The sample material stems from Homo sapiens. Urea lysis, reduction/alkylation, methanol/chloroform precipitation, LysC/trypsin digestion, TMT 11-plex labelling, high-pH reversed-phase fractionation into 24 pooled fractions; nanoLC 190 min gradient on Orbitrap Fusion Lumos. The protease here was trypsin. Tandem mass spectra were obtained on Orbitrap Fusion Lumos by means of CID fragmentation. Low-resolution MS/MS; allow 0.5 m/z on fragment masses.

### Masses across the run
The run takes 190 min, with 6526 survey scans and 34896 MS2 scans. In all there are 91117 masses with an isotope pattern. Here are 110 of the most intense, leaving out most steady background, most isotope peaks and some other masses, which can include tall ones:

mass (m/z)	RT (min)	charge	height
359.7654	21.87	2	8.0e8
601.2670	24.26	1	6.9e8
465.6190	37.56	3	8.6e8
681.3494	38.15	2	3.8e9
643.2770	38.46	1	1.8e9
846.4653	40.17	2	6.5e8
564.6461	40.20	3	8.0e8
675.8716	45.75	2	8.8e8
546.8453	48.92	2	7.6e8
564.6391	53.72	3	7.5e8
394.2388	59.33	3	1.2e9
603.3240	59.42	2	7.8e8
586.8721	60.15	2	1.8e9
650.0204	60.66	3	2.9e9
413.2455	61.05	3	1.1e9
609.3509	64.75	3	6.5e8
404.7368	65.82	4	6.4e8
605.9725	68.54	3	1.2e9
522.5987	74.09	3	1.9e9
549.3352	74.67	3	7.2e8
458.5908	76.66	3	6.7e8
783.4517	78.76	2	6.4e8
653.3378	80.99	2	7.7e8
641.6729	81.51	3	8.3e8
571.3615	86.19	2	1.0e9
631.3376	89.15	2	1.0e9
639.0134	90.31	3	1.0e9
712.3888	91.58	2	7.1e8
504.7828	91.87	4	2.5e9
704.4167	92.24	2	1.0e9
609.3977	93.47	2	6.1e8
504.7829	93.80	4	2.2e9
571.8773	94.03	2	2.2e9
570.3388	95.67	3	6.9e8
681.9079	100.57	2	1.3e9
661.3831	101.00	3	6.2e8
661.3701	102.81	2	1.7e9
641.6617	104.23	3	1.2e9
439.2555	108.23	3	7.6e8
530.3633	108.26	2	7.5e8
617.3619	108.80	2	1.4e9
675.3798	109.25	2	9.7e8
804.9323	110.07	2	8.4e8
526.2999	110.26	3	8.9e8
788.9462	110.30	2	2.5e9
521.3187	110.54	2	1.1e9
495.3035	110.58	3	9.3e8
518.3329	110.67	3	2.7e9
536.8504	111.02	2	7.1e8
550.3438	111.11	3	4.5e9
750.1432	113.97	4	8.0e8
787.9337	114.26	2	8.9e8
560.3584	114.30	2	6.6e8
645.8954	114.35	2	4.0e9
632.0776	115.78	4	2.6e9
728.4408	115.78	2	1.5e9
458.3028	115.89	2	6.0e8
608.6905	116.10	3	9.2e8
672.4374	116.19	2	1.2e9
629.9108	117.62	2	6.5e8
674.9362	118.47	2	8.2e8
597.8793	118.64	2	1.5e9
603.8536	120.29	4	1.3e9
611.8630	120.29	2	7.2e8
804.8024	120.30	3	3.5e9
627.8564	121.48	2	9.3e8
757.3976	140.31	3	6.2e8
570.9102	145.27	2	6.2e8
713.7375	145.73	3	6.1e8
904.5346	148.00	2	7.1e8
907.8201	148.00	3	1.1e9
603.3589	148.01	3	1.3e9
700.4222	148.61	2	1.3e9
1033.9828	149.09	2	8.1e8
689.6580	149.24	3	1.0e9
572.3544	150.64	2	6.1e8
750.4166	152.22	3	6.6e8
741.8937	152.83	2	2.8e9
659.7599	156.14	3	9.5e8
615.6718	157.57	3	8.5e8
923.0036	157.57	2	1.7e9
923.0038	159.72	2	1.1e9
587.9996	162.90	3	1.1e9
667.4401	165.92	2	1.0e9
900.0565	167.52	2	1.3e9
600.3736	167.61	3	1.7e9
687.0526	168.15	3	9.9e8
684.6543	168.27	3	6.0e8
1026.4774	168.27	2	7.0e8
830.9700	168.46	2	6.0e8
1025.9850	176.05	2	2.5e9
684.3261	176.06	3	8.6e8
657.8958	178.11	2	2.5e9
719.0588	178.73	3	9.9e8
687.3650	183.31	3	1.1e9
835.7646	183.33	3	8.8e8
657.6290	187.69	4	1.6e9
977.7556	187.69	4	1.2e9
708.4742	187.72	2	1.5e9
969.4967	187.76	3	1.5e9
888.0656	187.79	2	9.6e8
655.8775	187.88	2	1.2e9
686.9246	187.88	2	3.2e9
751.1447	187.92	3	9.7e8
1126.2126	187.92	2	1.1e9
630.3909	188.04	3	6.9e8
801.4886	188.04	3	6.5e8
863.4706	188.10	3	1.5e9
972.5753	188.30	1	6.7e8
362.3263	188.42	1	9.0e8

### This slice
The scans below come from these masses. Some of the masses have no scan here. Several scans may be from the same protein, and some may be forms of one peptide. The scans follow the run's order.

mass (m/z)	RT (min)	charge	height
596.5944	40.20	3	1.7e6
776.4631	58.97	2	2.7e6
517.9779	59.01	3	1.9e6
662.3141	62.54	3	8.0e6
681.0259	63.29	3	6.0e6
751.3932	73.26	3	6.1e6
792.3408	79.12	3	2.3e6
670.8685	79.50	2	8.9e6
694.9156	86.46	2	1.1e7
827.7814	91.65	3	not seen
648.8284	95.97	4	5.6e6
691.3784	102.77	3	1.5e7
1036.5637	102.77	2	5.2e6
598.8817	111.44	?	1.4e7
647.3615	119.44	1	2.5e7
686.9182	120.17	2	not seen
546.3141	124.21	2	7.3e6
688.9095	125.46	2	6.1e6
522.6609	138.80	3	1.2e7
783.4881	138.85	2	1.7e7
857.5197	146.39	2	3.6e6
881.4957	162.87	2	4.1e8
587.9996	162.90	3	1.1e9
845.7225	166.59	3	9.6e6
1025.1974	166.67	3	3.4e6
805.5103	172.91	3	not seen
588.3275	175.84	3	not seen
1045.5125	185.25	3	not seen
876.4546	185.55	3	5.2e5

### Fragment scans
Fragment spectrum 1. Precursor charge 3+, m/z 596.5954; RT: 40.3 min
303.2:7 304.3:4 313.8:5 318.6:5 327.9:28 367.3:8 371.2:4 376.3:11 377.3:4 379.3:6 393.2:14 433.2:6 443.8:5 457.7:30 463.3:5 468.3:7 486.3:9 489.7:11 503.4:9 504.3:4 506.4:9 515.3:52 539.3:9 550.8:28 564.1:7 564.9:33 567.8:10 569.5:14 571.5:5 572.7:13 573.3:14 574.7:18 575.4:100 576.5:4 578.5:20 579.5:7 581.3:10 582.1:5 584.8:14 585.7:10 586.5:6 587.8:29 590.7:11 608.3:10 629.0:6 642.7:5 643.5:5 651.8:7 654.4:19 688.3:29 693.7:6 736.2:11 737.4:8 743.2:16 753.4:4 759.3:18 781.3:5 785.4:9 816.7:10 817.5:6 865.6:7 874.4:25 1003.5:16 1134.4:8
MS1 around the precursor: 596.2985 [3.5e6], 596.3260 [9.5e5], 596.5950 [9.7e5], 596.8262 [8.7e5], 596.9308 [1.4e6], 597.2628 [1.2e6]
Candidate: (tmt)-HTWMEDADSC(cam)VAH
Confidence: almost certain
From: Pre-mRNA-processing factor 6 (PRPF6, O94906)
Assigned peaks:
327.9: b3++
367.3: b1
371.2: y7-H2O++
393.2: b4++
457.7: b5++
486.3: y4
506.4: b6-H2O++
515.3: b6++
550.8: b7++
567.8: y10++
573.3: y5
590.7: parent-H2O+++
608.3: b8++
654.4: b3
688.3: y6
759.3: y7
781.3: b11++
785.4: b4
874.4: y8
1003.5: y9
1134.4: y10

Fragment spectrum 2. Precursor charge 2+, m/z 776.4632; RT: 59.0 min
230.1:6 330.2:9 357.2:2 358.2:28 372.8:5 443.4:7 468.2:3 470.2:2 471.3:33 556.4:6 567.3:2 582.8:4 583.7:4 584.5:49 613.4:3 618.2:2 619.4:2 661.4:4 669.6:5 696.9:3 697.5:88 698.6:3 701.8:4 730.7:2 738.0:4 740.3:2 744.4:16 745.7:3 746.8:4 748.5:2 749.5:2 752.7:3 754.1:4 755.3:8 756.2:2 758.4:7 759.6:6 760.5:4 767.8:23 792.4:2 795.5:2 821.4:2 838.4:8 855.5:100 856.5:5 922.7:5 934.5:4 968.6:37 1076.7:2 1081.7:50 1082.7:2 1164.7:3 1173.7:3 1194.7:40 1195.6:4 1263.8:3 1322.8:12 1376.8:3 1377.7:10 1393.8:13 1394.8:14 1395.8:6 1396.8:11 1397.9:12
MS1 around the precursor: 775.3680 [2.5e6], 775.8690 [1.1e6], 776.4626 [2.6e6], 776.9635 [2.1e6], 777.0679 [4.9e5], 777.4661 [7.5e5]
Candidate: (tmt)-QIIIPQNQVNR
Confidence: almost certain
From: Rab GDP dissociation inhibitor alpha (GDI1, P31150) (or a close relative)
Assigned peaks:
330.2: a1
358.2: b1
443.4: a2
471.3: b2
556.4: a3
567.3: b3-NH3
584.5: b3
669.6: a4
697.5: b4
698.6: b4 13C
758.4: y6
838.4: y7-NH3
855.5: y7
856.5: y7 13C
922.7: b6
968.6: y8
1081.7: y9
1082.7: y9 13C
1164.7: b8
1194.7: y10
1195.6: y10 13C
1263.8: b9
1377.7: b10

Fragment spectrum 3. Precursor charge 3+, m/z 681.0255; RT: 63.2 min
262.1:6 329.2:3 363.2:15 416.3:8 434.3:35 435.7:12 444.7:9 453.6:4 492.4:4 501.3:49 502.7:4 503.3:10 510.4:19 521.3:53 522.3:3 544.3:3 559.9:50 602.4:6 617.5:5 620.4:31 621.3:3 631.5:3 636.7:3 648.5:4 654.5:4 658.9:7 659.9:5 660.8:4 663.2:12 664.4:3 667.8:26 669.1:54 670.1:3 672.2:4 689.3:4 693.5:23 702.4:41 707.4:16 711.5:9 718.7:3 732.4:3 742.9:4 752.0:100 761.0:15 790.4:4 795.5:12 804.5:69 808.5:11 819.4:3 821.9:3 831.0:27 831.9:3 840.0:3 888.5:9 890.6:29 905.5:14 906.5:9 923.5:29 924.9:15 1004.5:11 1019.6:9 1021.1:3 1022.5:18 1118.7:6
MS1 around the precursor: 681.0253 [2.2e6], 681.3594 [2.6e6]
Candidate: (tmt)-VSQSTSSLVDTSVSATSR
Confidence: almost certain
From: Patatin-like phospholipase domain-containing protein 6 (PNPLA6, Q8IY17)
Assigned peaks:
262.1: y2
329.2: b1
363.2: y3
416.3: b2
434.3: y4
510.4: b8++
521.3: y5
522.3: y5 13C
544.3: b3
559.9: b9++
602.4: y6-H2O
617.5: b10++
620.4: y6
621.3: y6 13C
631.5: b4
658.9: b11-H2O++
667.8: b11++
689.3: y7-H2O
702.4: b12-H2O++
707.4: y7
711.5: b12++
732.4: b5
752.0: b13-H2O++
761.0: b13++
790.4: y8-H2O
795.5: b14-H2O++
804.5: b14++
808.5: y8
819.4: b6
831.0: b15-H2O++
840.0: b15++
888.5: b7-H2O
890.6: b16++
905.5: y9-H2O
923.5: y9
924.9: b17-H2O++
1004.5: y10-H2O
1019.6: b8
1022.5: y10
1118.7: b9

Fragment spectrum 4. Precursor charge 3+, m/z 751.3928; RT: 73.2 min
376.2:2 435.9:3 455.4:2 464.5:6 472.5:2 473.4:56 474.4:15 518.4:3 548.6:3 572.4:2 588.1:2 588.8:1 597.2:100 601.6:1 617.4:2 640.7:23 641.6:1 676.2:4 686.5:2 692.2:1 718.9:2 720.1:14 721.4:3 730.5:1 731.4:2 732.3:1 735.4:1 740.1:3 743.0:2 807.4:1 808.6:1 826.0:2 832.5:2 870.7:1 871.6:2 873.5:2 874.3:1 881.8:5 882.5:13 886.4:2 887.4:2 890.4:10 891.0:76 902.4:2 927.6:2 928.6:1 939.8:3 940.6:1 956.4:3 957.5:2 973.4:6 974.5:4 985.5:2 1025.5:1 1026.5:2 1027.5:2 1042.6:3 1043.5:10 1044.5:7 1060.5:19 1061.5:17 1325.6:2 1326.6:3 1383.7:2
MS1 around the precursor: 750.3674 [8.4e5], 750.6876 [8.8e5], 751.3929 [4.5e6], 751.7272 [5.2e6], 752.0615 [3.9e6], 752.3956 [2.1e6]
Candidate: NLFNNQGNASPPAGPSNVPK(tmt)
Confidence: almost certain
From: FYN-binding protein 1 (FYB1, O15117)
Assigned peaks:
435.9: y6++
464.5: y7++
473.4: y2
474.4: y2 13C
548.6: y9++
572.4: y3
597.2: y10++
640.7: y11++
676.2: y12++
873.5: y16-H2O++
882.5: y16++
890.4: b18++
927.6: y7
928.6: y7 13C
939.8: y17++
956.4: b9-NH3
957.5: b9-NH3 13C
973.4: b9
974.5: b9 13C
1042.6: b10-H2O
1043.5: b10-NH3
1044.5: b10-NH3 13C
1060.5: b10
1325.6: b13

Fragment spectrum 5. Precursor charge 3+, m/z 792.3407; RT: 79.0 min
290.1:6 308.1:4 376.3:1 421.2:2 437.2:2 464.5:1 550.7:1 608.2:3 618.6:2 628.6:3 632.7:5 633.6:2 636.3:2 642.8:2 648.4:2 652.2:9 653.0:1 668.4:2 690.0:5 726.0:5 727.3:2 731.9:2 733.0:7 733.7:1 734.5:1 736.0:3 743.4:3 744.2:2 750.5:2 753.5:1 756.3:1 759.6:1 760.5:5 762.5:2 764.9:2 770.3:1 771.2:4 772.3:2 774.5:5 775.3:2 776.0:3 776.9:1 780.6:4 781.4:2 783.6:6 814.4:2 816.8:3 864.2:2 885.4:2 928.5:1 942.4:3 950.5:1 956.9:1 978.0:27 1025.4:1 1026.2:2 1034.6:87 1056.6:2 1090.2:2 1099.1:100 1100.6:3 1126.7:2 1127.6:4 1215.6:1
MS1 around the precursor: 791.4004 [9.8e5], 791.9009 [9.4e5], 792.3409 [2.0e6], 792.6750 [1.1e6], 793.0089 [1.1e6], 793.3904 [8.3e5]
Candidate: (tmt)-HTWMEDADSC(cam)VAHNALEC(cam)
Confidence: almost certain
From: Pre-mRNA-processing factor 6 (PRPF6, O94906)
Assigned peaks:
290.1: y2-H2O
308.1: y2
421.2: y3
636.3: b3-H2O
652.2: b9++
743.4: y6
814.4: y7
816.8: b12++
885.4: b13++
942.4: b14++
978.0: b15++
1034.6: b16++
1099.1: b17++
1100.6: b7

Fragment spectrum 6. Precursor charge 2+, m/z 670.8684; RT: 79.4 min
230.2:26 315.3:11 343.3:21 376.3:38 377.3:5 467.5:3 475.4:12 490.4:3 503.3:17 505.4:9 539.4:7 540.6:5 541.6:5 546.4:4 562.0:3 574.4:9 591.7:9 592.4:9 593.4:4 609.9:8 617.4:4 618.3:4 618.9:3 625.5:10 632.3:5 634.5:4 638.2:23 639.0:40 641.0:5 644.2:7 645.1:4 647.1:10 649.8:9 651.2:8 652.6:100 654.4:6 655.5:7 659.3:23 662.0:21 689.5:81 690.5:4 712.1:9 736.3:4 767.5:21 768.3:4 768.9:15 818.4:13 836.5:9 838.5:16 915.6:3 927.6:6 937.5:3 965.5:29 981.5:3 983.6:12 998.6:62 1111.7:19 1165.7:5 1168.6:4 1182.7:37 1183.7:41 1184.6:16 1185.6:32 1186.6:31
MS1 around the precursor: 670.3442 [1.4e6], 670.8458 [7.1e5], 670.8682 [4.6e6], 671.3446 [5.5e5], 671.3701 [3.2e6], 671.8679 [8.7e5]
Candidate: (tmt)-IC(cam)ADFEK(tmt)
Confidence: almost certain
From: Aspartate--tRNA ligase, cytoplasmic (DARS1, P14868)
Assigned peaks:
315.3: a1
343.3: b1
376.3: y1
377.3: y1 13C
475.4: a2
503.3: b2
505.4: y2
546.4: a3
574.4: b3
634.5: y3-H2O
652.6: y3
662.0: parent-H2O++
689.5: b4
690.5: b4 13C
767.5: y4
818.4: b5-H2O
836.5: b5
838.5: y5
937.5: a6
965.5: b6
981.5: y6-NH3
998.6: y6

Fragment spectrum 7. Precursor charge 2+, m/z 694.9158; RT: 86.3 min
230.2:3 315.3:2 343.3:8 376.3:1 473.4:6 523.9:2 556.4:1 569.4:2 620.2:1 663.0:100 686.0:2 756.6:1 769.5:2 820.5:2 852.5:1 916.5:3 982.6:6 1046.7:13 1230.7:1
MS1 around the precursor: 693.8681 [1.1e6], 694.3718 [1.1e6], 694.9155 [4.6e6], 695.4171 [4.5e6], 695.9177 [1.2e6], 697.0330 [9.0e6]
Candidate: (tmt)-LPESLM(ox)PK(tmt)
Confidence: almost certain
From: RalBP1-associated Eps domain-containing protein 1 (REPS1, Q96D71)
Assigned peaks:
315.3: a1
343.3: b1
376.3: y1
473.4: y2
523.9: y7++
569.4: b3
686.0: parent-H2O++
769.5: b5
820.5: y5
916.5: b6
1046.7: y7

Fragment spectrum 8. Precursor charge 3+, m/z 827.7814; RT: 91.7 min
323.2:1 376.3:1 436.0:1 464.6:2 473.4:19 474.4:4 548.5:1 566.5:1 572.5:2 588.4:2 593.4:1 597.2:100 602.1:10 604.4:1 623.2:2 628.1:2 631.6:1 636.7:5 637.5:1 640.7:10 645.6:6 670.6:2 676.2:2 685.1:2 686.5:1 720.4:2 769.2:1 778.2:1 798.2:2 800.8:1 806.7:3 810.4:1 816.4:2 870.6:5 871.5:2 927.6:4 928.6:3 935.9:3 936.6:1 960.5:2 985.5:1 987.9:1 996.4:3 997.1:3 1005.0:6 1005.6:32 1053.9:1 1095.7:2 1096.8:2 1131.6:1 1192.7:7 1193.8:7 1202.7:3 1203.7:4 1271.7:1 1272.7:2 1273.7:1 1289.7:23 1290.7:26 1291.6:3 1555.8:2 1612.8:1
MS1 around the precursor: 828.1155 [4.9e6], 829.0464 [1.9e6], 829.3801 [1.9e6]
Against scan 4, the neutral mass is about 229.17 Da heavier. Shared peaks include that scan's y2, y3, y7, y7++, y10++ and y11++. Moved by the same mass, divided by the ion's charge: scan 4's b9 to 1202.7, b10 to 1289.7, b18++ to 1005.0.
Candidate: (tmt)-NLFNNQGNASPPAGPSNVPK(tmt)
Confidence: almost certain
From: FYN-binding protein 1 (FYB1, O15117)
Assigned peaks:
464.6: y7++
473.4: y2
474.4: y2 13C
572.5: y3
597.2: y10++
602.1: b9++
640.7: y11++
645.6: b10++
806.7: b14++
870.6: y6
871.5: y6 13C
927.6: y7
928.6: y7 13C
1005.0: b18++
1192.7: y10
1202.7: b9
1289.7: b10

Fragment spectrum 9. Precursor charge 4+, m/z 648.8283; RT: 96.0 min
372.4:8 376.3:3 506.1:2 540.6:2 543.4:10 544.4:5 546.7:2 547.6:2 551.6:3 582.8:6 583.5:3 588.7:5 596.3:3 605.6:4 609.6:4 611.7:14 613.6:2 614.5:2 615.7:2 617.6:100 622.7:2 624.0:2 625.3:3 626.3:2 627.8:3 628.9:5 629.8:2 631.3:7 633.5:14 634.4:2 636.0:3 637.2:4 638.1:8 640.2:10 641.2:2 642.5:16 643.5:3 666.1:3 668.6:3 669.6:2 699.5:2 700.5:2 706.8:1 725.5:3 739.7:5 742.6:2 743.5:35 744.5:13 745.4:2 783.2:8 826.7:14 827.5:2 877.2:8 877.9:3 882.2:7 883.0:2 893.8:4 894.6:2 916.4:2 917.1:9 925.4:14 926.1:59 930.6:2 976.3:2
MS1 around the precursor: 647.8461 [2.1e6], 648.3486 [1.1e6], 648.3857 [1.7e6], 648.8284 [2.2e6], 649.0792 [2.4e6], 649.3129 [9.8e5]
Candidate: (tmt)-ALEVTPTSSFLHHQM(ox)GLC(cam)YR
Confidence: almost certain
From: Interferon-induced protein with tetratricopeptide repeats 5 (IFIT5, Q13325)
Assigned peaks:
372.4: b5++
543.4: b3
617.6: y15+++
642.5: b4
643.5: b4 13C
666.1: y10++
725.5: b5-H2O
743.5: b5
744.5: b5 13C
783.2: y12++
826.7: y13++
877.2: y14++
925.4: y15++ or y7-H2O

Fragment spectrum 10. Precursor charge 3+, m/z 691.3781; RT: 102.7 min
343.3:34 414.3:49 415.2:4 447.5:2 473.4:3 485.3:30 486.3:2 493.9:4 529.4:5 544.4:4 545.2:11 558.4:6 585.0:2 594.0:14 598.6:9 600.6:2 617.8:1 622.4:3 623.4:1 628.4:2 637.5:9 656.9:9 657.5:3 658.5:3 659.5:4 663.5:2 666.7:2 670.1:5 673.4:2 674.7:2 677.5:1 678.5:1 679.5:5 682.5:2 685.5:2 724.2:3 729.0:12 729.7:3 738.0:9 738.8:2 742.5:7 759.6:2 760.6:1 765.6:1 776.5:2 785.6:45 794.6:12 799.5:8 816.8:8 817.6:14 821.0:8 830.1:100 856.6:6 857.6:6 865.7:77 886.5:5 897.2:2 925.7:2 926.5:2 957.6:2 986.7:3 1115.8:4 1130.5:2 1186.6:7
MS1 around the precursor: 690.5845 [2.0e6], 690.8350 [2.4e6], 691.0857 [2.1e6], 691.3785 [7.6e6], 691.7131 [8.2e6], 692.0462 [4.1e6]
Candidate: (tmt)-ISVSLQEEASGGSLAAPAR
Confidence: almost certain
From: Patatin-like phospholipase domain-containing protein 6 (PNPLA6, Q8IY17)
Assigned peaks:
343.3: y3 or b1
414.3: y4
415.2: y4 13C
485.3: y5
486.3: y5 13C
529.4: b3
585.0: b9-H2O++
594.0: b9++
598.6: y6
628.4: b10-H2O++
637.5: b10++
656.9: b11-H2O++
729.0: y15++ or b13-H2O++
738.0: b13++
742.5: y8
785.6: b14-H2O++
794.6: b14++
799.5: y9
821.0: b15-H2O++
830.1: b15++
865.7: y18++ or b16++
886.5: y10
957.6: y11
986.7: b7
1115.8: b8
1186.6: b9

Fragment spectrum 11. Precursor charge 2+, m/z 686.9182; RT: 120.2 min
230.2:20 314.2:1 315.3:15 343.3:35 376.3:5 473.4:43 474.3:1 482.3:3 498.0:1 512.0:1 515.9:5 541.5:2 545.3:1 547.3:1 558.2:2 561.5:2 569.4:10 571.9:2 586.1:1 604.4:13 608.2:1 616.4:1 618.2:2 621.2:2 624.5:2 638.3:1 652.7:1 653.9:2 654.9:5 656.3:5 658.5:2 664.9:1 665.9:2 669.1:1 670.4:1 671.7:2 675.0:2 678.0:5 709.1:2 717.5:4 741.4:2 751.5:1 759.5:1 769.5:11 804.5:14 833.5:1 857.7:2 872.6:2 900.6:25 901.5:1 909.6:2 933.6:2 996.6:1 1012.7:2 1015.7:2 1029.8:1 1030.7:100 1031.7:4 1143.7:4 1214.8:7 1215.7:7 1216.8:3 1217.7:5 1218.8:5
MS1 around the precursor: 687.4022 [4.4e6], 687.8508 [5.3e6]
Relative to scan 7, this peptide measures about 16.00 Da lighter. Recurring here: scan 7's b1, b3, b5, y1 and y2. Shifted by that mass, divided by the ion's charge: that scan's b6 to 900.6, y5 to 804.5, y7 to 1030.7, y7++ to 515.9.
Candidate: (tmt)-LPESLMPK(tmt)
Confidence: almost certain
From: RalBP1-associated Eps domain-containing protein 1 (REPS1, Q96D71)
Assigned peaks:
315.3: a1
343.3: b1
376.3: y1
473.4: y2
474.3: y2 13C
515.9: y7++
569.4: b3
604.4: y3
656.3: b4
678.0: parent-H2O++
717.5: y4
769.5: b5
804.5: y5
872.6: a6
900.6: b6
901.5: b6 13C
933.6: y6
1030.7: y7
1031.7: y7 13C

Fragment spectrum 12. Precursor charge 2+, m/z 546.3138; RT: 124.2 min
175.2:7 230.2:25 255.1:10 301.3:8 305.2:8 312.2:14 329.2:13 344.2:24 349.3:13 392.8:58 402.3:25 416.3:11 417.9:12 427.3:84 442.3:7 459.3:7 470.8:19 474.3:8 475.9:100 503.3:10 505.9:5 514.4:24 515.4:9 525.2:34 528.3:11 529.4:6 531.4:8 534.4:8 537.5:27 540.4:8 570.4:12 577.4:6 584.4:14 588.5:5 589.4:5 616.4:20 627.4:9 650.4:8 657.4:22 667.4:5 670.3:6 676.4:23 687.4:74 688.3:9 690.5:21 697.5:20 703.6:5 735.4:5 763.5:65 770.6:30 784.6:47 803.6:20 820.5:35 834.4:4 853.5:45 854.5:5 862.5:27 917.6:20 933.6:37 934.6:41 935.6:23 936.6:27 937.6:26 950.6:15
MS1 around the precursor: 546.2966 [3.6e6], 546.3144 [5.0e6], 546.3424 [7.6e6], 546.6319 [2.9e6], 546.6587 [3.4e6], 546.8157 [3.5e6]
Candidate: (tmt)-WSLFGPR
Confidence: almost certain
From: Putative monooxygenase p33MONOX (KIAA1191, Q96A73)
Assigned peaks:
175.2: y1
312.2: y3-NH3
329.2: y3
416.3: b1
459.3: y4-NH3
503.3: b2
537.5: parent-H2O++
588.5: a3
589.4: y5
616.4: b3
676.4: y6
735.4: a4
763.5: b4
820.5: b5
917.6: b6

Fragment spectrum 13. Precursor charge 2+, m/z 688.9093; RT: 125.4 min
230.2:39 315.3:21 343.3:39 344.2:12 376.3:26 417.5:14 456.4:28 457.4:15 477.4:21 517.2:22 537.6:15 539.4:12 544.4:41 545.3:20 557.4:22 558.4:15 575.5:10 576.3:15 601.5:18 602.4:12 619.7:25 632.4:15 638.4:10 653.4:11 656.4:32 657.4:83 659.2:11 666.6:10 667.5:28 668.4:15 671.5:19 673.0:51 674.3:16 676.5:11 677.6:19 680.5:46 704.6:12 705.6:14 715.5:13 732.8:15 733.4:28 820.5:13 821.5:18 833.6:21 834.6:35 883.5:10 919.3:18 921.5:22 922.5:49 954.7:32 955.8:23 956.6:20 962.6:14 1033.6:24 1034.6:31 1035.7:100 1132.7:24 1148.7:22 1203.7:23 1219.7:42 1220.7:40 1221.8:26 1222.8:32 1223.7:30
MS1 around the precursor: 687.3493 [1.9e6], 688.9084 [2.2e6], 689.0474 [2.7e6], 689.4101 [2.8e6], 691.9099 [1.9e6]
Candidate: (tmt)-ILTFEQAVAR
Confidence: almost certain
From: TATA box-binding protein-associated factor RNA polymerase I subunit D (TAF1D, Q9H5J8)
Assigned peaks:
315.3: a1
343.3: b1
456.4: b2
539.4: b3-H2O
544.4: y5
545.3: y5 13C
557.4: b3
656.4: y6-NH3
676.5: a4
704.6: b4
820.5: y7
833.6: b5
921.5: y8
1034.6: y9

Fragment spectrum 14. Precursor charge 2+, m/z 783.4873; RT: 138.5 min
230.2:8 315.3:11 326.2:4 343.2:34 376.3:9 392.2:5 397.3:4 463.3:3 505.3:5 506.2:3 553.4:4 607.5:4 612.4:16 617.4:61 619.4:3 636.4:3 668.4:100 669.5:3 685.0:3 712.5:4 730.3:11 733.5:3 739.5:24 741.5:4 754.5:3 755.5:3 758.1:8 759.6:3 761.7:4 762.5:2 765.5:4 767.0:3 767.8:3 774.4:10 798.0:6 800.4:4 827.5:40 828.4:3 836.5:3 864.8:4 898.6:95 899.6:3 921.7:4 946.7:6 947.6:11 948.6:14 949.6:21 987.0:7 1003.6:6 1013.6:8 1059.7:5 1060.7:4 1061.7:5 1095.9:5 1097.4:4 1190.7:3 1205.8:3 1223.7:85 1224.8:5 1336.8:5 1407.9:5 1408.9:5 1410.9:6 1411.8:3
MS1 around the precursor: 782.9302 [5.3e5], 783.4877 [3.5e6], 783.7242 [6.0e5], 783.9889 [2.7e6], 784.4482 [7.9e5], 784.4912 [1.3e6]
Candidate: (tmt)-LPLDAPLPGSK(tmt)
Confidence: almost certain
From: TBC1 domain family member 10A (TBC1D10A, Q9BXI6)
Assigned peaks:
315.3: a1
343.2: b1
376.3: y1
463.3: y2
553.4: b3
612.4: y10++
617.4: y4
668.4: b4
669.5: b4 13C
712.5: y5-H2O
739.5: b5
774.4: parent-H2O++
827.5: y6
828.4: y6 13C
836.5: b6
898.6: y7
899.6: y7 13C
921.7: a7
949.6: b7
1013.6: y8
1190.7: b10
1205.8: y10-H2O
1223.7: y10
1224.8: y10 13C

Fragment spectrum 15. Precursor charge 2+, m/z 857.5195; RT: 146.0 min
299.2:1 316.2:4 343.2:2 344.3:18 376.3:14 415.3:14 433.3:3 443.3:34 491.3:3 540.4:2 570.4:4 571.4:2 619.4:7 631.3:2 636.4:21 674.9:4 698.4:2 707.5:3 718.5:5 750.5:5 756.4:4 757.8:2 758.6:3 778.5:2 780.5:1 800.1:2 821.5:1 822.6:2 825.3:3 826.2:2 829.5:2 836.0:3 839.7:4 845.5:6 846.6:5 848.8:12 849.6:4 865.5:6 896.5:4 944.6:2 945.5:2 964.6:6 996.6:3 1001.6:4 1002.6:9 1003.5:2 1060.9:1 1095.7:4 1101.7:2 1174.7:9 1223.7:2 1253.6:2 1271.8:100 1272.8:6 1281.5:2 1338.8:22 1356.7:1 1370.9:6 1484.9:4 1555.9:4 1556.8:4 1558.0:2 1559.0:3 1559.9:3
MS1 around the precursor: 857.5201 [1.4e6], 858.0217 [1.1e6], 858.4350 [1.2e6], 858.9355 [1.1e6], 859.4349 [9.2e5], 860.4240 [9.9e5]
Candidate: (tmt)-NVPPIVFVQDK(tmt)
Confidence: almost certain
From: Putative ribosome-binding factor A, mitochondrial (RBFA, Q8N0V3)
Assigned peaks:
316.2: a1
344.3: b1
376.3: y1
415.3: a2
433.3: y5++
443.3: b2
491.3: y2
540.4: b3
636.4: y9++
718.5: y4
750.5: b5
848.8: parent-H2O++
865.5: y5
964.6: y6
996.6: b7
1095.7: b8
1174.7: y8
1223.7: b9
1271.8: y9
1272.8: y9 13C
1338.8: b10
1370.9: y10

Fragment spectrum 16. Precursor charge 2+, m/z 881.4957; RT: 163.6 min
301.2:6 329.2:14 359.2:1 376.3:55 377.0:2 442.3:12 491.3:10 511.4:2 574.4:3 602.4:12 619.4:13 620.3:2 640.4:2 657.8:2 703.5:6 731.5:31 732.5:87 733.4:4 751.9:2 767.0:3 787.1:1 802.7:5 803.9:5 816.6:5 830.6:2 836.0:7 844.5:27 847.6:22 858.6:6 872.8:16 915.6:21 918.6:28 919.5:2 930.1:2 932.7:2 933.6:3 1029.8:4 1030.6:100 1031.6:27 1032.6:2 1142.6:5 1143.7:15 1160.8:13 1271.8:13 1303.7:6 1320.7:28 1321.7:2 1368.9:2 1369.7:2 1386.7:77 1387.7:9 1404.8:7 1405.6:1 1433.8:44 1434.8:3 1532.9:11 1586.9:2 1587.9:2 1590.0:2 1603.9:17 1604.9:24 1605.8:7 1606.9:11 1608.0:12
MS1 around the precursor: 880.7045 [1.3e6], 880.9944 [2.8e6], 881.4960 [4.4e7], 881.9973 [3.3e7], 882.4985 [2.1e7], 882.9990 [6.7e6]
Candidate: (tmt)-VLC(cam)ELADLQDK(tmt)
Confidence: almost certain
From: T-complex protein 1 subunit alpha (TCP1, P17987)
Assigned peaks:
301.2: a1
329.2: b1
376.3: y1
442.3: b2
491.3: y2
574.4: a3
602.4: b3
619.4: y3
620.3: y3 13C
703.5: a4
731.5: b4
732.5: y4
733.4: y4 13C
816.6: a5
844.5: b5
847.6: y5
872.8: parent-H2O++
915.6: b6
918.6: y6
919.5: y6 13C
1030.6: b7
1031.6: y7
1032.6: y7 13C
1142.6: y8-H2O
1143.7: b8
1160.8: y8
1271.8: b9
1303.7: y9-NH3
1320.7: y9
1321.7: y9 13C
1386.7: b10
1387.7: b10 13C
1433.8: y10
1434.8: y10 13C

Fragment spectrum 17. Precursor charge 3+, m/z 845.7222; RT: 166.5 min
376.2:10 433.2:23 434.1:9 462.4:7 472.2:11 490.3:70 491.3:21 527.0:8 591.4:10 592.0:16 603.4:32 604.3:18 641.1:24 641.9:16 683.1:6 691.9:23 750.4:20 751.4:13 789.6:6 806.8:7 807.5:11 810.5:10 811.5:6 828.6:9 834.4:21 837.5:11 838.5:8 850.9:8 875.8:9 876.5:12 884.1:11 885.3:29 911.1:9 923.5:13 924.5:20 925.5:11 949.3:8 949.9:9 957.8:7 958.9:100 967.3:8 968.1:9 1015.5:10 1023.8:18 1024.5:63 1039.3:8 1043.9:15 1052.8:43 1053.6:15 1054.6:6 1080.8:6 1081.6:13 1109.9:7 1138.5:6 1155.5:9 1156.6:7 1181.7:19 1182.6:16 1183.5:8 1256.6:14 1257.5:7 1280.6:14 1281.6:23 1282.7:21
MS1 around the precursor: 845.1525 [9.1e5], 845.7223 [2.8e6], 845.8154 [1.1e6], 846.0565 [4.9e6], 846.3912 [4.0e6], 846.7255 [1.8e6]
Candidate: (tmt)-C(cam)ESGFIEEVTDDSSFLGGGGSR
Confidence: almost certain
From: E3 ubiquitin-protein ligase RNF115 (RNF115, Q9Y4L5)
Assigned peaks:
376.2: y4
433.2: y5
434.1: y5 13C
462.4: b6++
472.2: y6-H2O
490.3: y6
603.4: y7
750.4: y8
810.5: b5
811.5: b5 13C
837.5: y9
923.5: b6
924.5: y10
925.5: y10 13C
957.8: b15-H2O++
1023.8: b16++
1024.5: a7
1280.6: b9

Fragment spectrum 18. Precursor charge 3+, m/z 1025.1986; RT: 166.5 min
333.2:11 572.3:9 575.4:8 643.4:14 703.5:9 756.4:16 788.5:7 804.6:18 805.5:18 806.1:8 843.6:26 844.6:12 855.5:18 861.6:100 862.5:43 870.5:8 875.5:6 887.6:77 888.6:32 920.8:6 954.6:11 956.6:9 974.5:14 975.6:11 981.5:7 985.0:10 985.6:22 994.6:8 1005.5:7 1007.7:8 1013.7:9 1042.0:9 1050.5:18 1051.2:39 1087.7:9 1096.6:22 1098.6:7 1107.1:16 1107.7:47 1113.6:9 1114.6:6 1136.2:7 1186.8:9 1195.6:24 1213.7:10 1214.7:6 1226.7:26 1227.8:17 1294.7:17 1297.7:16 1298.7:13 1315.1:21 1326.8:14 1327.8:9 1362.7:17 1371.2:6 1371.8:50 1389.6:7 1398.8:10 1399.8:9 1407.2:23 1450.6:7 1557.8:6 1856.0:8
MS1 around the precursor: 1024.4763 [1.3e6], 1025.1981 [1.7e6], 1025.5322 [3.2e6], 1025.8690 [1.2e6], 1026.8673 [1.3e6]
Candidate: (tmt)-EVGGSEVPEIATGTAETEILGTQEIASR
Confidence: almost certain
From: EH domain-binding protein 1-like protein 1 (EHBP1L1, Q8N3D4)
Assigned peaks:
333.2: y3
572.3: b4
575.4: y5
703.5: y6
788.5: b6
804.6: y7
805.5: b15-H2O++
843.6: y8-H2O
844.6: y8-H2O 13C
861.6: y8
862.5: y8 13C
887.6: b7
888.6: b7 13C
920.8: b17-H2O++
956.6: y9-H2O or a8
974.5: y9
985.0: b18-H2O++
1050.5: b19++
1087.7: y10
1107.1: b20++
1113.6: b9
1114.6: b9 13C
1226.7: b10
1227.8: b10 13C
1297.7: b11
1298.7: b11 13C
1315.1: b24++
1371.2: b25++
1398.8: b12
1399.8: b12 13C
1450.6: b27++

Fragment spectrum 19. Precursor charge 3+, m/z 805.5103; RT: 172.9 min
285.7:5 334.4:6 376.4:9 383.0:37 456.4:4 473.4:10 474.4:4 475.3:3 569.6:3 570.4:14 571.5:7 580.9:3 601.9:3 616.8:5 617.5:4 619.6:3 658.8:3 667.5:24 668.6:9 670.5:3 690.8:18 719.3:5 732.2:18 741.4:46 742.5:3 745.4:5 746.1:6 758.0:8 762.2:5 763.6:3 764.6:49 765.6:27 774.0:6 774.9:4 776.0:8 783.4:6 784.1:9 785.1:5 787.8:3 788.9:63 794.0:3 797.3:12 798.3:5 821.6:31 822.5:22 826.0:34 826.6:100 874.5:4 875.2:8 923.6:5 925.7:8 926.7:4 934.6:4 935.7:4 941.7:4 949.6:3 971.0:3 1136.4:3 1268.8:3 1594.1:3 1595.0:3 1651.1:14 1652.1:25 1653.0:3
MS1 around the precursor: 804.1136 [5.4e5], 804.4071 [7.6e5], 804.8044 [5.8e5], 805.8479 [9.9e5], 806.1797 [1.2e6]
Candidate: (tmt)-QK(tmt)PLPPLFTLGPPPPK(tmt)
Confidence: almost certain
From: FYN-binding protein 1 (FYB1, O15117)
Assigned peaks:
285.7: y3++
334.4: y4++
376.4: y1
383.0: y5++
456.4: y2-NH3
473.4: y2
474.4: y2 13C
570.4: y3
571.5: y3 13C
667.5: y4
668.6: y4 13C
690.8: b8++
732.2: b9-H2O++
741.4: b9++
745.4: y12++
764.6: y5
765.6: y5 13C
788.9: b10-H2O++ or b10-NH3++
797.3: b10++
821.6: y6
826.0: b11++
874.5: b12++
925.7: b4
926.7: b4 13C
934.6: y7
1594.1: b10
1595.0: b10 13C
1651.1: b11

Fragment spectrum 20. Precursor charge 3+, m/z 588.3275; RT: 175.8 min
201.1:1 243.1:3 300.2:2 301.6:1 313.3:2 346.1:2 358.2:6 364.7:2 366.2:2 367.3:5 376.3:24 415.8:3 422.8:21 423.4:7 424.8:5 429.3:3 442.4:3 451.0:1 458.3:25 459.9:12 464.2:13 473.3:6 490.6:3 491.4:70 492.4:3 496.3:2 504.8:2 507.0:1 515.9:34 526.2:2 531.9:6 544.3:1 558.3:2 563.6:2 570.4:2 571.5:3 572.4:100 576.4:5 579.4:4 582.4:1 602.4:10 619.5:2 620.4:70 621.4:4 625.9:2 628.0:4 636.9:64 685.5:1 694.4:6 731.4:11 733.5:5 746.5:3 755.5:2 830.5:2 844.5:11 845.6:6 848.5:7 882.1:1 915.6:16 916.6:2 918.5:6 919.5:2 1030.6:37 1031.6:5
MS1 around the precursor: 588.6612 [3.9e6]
Against scan 16, the neutral mass is about 0.98 Da heavier. Recurring here: scan 16's b2, b3, b4, b5, b6, b7, y1 and y2.
Candidate: (tmt)-VLC(cam)ELADLQ(deam)DK(tmt)
Confidence: almost certain
From: T-complex protein 1 subunit alpha (TCP1, P17987)
Assigned peaks:
367.3: y4++
376.3: y1
422.8: b5++
424.8: y5++
442.4: b2
458.3: b6++
473.3: y2-H2O
491.4: y2
492.4: y2 13C
515.9: b7++
572.4: b8++
602.4: b3
620.4: y3
621.4: y3 13C
628.0: b9-H2O++
636.9: b9++
694.4: b10++
731.4: b4
733.5: y4
830.5: y5-H2O
844.5: b5
845.6: b5 13C
848.5: y5
915.6: b6
916.6: b6 13C
1030.6: b7
1031.6: b7 13C

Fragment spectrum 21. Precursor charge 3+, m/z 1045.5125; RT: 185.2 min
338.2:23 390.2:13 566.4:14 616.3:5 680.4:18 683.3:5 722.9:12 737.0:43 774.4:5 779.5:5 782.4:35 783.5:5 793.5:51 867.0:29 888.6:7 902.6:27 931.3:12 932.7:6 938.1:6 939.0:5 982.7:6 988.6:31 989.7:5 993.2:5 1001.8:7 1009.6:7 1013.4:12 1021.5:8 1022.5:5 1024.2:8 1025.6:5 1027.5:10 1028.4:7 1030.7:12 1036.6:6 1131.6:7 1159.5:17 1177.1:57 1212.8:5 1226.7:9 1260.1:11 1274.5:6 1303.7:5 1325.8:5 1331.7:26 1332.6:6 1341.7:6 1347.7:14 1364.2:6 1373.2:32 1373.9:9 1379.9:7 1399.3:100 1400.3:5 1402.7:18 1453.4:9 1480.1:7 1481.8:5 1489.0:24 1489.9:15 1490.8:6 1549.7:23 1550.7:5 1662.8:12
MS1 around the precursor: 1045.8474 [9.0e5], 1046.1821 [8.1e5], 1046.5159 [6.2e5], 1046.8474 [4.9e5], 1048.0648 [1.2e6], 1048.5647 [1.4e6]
Candidate: (tmt)-C(cam)PEGTK(tmt)PMLIFAGDDFDVTEDYR
Confidence: almost certain
From: Ribosome production factor 2 homolog (RPF2, Q9H7B2)
Assigned peaks:
338.2: y2
390.2: b1
566.4: b6++
616.3: b3
680.4: b8++
683.3: y5
737.0: b9++
774.4: b5
782.4: y6
783.5: y6 13C
793.5: b10++
867.0: b11++
888.6: y15++
902.6: b12++
931.3: b13++
988.6: b14++
1027.5: y8-NH3
1028.4: y8-NH3 13C
1131.6: b6
1159.5: y9
1177.1: b17++
1226.7: b18++
1260.1: y20++
1274.5: y10
1331.7: y11
1332.6: y11 13C
1364.2: y22-H2O++
1373.2: y22++
1399.3: b21++
1402.7: y12
1549.7: y13
1550.7: y13 13C
1662.8: y14

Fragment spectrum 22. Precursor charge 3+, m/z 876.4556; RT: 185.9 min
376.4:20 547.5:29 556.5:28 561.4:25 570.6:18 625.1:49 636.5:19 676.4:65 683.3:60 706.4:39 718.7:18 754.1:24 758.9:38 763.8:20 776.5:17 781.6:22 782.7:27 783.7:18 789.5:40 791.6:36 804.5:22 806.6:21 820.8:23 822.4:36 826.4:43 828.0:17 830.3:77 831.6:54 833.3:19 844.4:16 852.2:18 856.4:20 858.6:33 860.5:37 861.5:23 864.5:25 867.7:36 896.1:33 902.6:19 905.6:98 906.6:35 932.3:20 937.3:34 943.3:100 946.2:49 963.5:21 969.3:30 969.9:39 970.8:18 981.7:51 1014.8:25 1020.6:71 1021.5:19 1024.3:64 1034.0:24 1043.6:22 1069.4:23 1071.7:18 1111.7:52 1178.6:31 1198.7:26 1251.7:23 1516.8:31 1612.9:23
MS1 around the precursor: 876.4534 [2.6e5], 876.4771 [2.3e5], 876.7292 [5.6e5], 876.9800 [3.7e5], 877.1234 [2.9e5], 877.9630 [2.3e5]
Candidate: (tmt)-VYWEVGGPPGSASPSTPAC(cam)LLPR
Confidence: highly likely
From: Interferon regulatory factor 7 (IRF7, Q92985)
Assigned peaks:
556.5: y10++
636.5: b10++
706.4: b12-H2O++
758.9: b13++
789.5: b4-H2O
804.5: y16++
826.4: y7
833.3: y17++
963.5: b6
1014.8: y9
1020.6: b7
1021.5: b7 13C
1111.7: y10
1178.6: b21++
1198.7: y11
1251.7: y12-H2O
1516.8: b13

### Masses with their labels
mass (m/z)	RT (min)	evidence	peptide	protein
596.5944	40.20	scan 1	(tmt)-HTWMEDADSC(cam)VAH	PRPF6
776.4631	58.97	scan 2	(tmt)-QIIIPQNQVNR	GDI1 (or a close relative)
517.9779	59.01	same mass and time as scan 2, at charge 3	(tmt)-QIIIPQNQVNR	GDI1 (or a close relative)
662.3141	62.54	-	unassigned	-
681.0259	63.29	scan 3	(tmt)-VSQSTSSLVDTSVSATSR	PNPLA6
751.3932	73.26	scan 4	NLFNNQGNASPPAGPSNVPK(tmt)	FYB1
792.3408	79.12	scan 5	(tmt)-HTWMEDADSC(cam)VAHNALEC(cam)	PRPF6
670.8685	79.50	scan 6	(tmt)-IC(cam)ADFEK(tmt)	DARS1
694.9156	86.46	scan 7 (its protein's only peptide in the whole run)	(tmt)-LPESLM(ox)PK(tmt)	REPS1 (rests on one peptide)
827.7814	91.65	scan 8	(tmt)-NLFNNQGNASPPAGPSNVPK(tmt)	FYB1
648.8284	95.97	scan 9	(tmt)-ALEVTPTSSFLHHQM(ox)GLC(cam)YR	IFIT5
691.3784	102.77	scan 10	(tmt)-ISVSLQEEASGGSLAAPAR	PNPLA6
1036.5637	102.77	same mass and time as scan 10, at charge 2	(tmt)-ISVSLQEEASGGSLAAPAR	PNPLA6
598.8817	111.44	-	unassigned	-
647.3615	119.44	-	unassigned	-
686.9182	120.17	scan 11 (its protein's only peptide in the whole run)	(tmt)-LPESLMPK(tmt)	REPS1 (rests on one peptide)
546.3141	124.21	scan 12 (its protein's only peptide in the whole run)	(tmt)-WSLFGPR	KIAA1191 (rests on one peptide)
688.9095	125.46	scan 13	(tmt)-ILTFEQAVAR	TAF1D
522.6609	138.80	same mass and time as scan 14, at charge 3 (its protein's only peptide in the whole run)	(tmt)-LPLDAPLPGSK(tmt)	TBC1D10A (rests on one peptide)
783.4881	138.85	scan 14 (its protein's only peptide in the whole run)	(tmt)-LPLDAPLPGSK(tmt)	TBC1D10A (rests on one peptide)
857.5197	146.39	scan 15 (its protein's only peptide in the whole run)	(tmt)-NVPPIVFVQDK(tmt)	RBFA (rests on one peptide)
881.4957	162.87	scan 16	(tmt)-VLC(cam)ELADLQDK(tmt)	TCP1
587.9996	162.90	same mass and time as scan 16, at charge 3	(tmt)-VLC(cam)ELADLQDK(tmt)	TCP1
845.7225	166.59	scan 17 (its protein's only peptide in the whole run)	(tmt)-C(cam)ESGFIEEVTDDSSFLGGGGSR	RNF115 (rests on one peptide)
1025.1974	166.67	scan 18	(tmt)-EVGGSEVPEIATGTAETEILGTQEIASR	EHBP1L1
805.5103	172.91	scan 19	(tmt)-QK(tmt)PLPPLFTLGPPPPK(tmt)	FYB1
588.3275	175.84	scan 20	(tmt)-VLC(cam)ELADLQ(deam)DK(tmt)	TCP1
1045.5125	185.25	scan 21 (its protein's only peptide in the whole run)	(tmt)-C(cam)PEGTK(tmt)PMLIFAGDDFDVTEDYR	RPF2 (rests on one peptide)
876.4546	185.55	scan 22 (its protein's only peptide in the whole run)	(tmt)-VYWEVGGPPGSASPSTPAC(cam)LLPR	IRF7 (rests on one peptide)

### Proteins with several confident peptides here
- Scans 1 and 5: 2 peptides of Pre-mRNA-processing factor 6 (PRPF6, O94906). These scans cover residues 541-558 of its 941 residues.
- Scans 3 and 10: 2 peptides of Patatin-like phospholipase domain-containing protein 6 (PNPLA6, Q8IY17). These scans cover residues 115-132 and 445-463 of its 1375 residues.
- Scans 4, 8 and 19: 2 peptides of FYN-binding protein 1 (FYB1, O15117). These scans cover residues 37-56 and 344-359 of its 783 residues.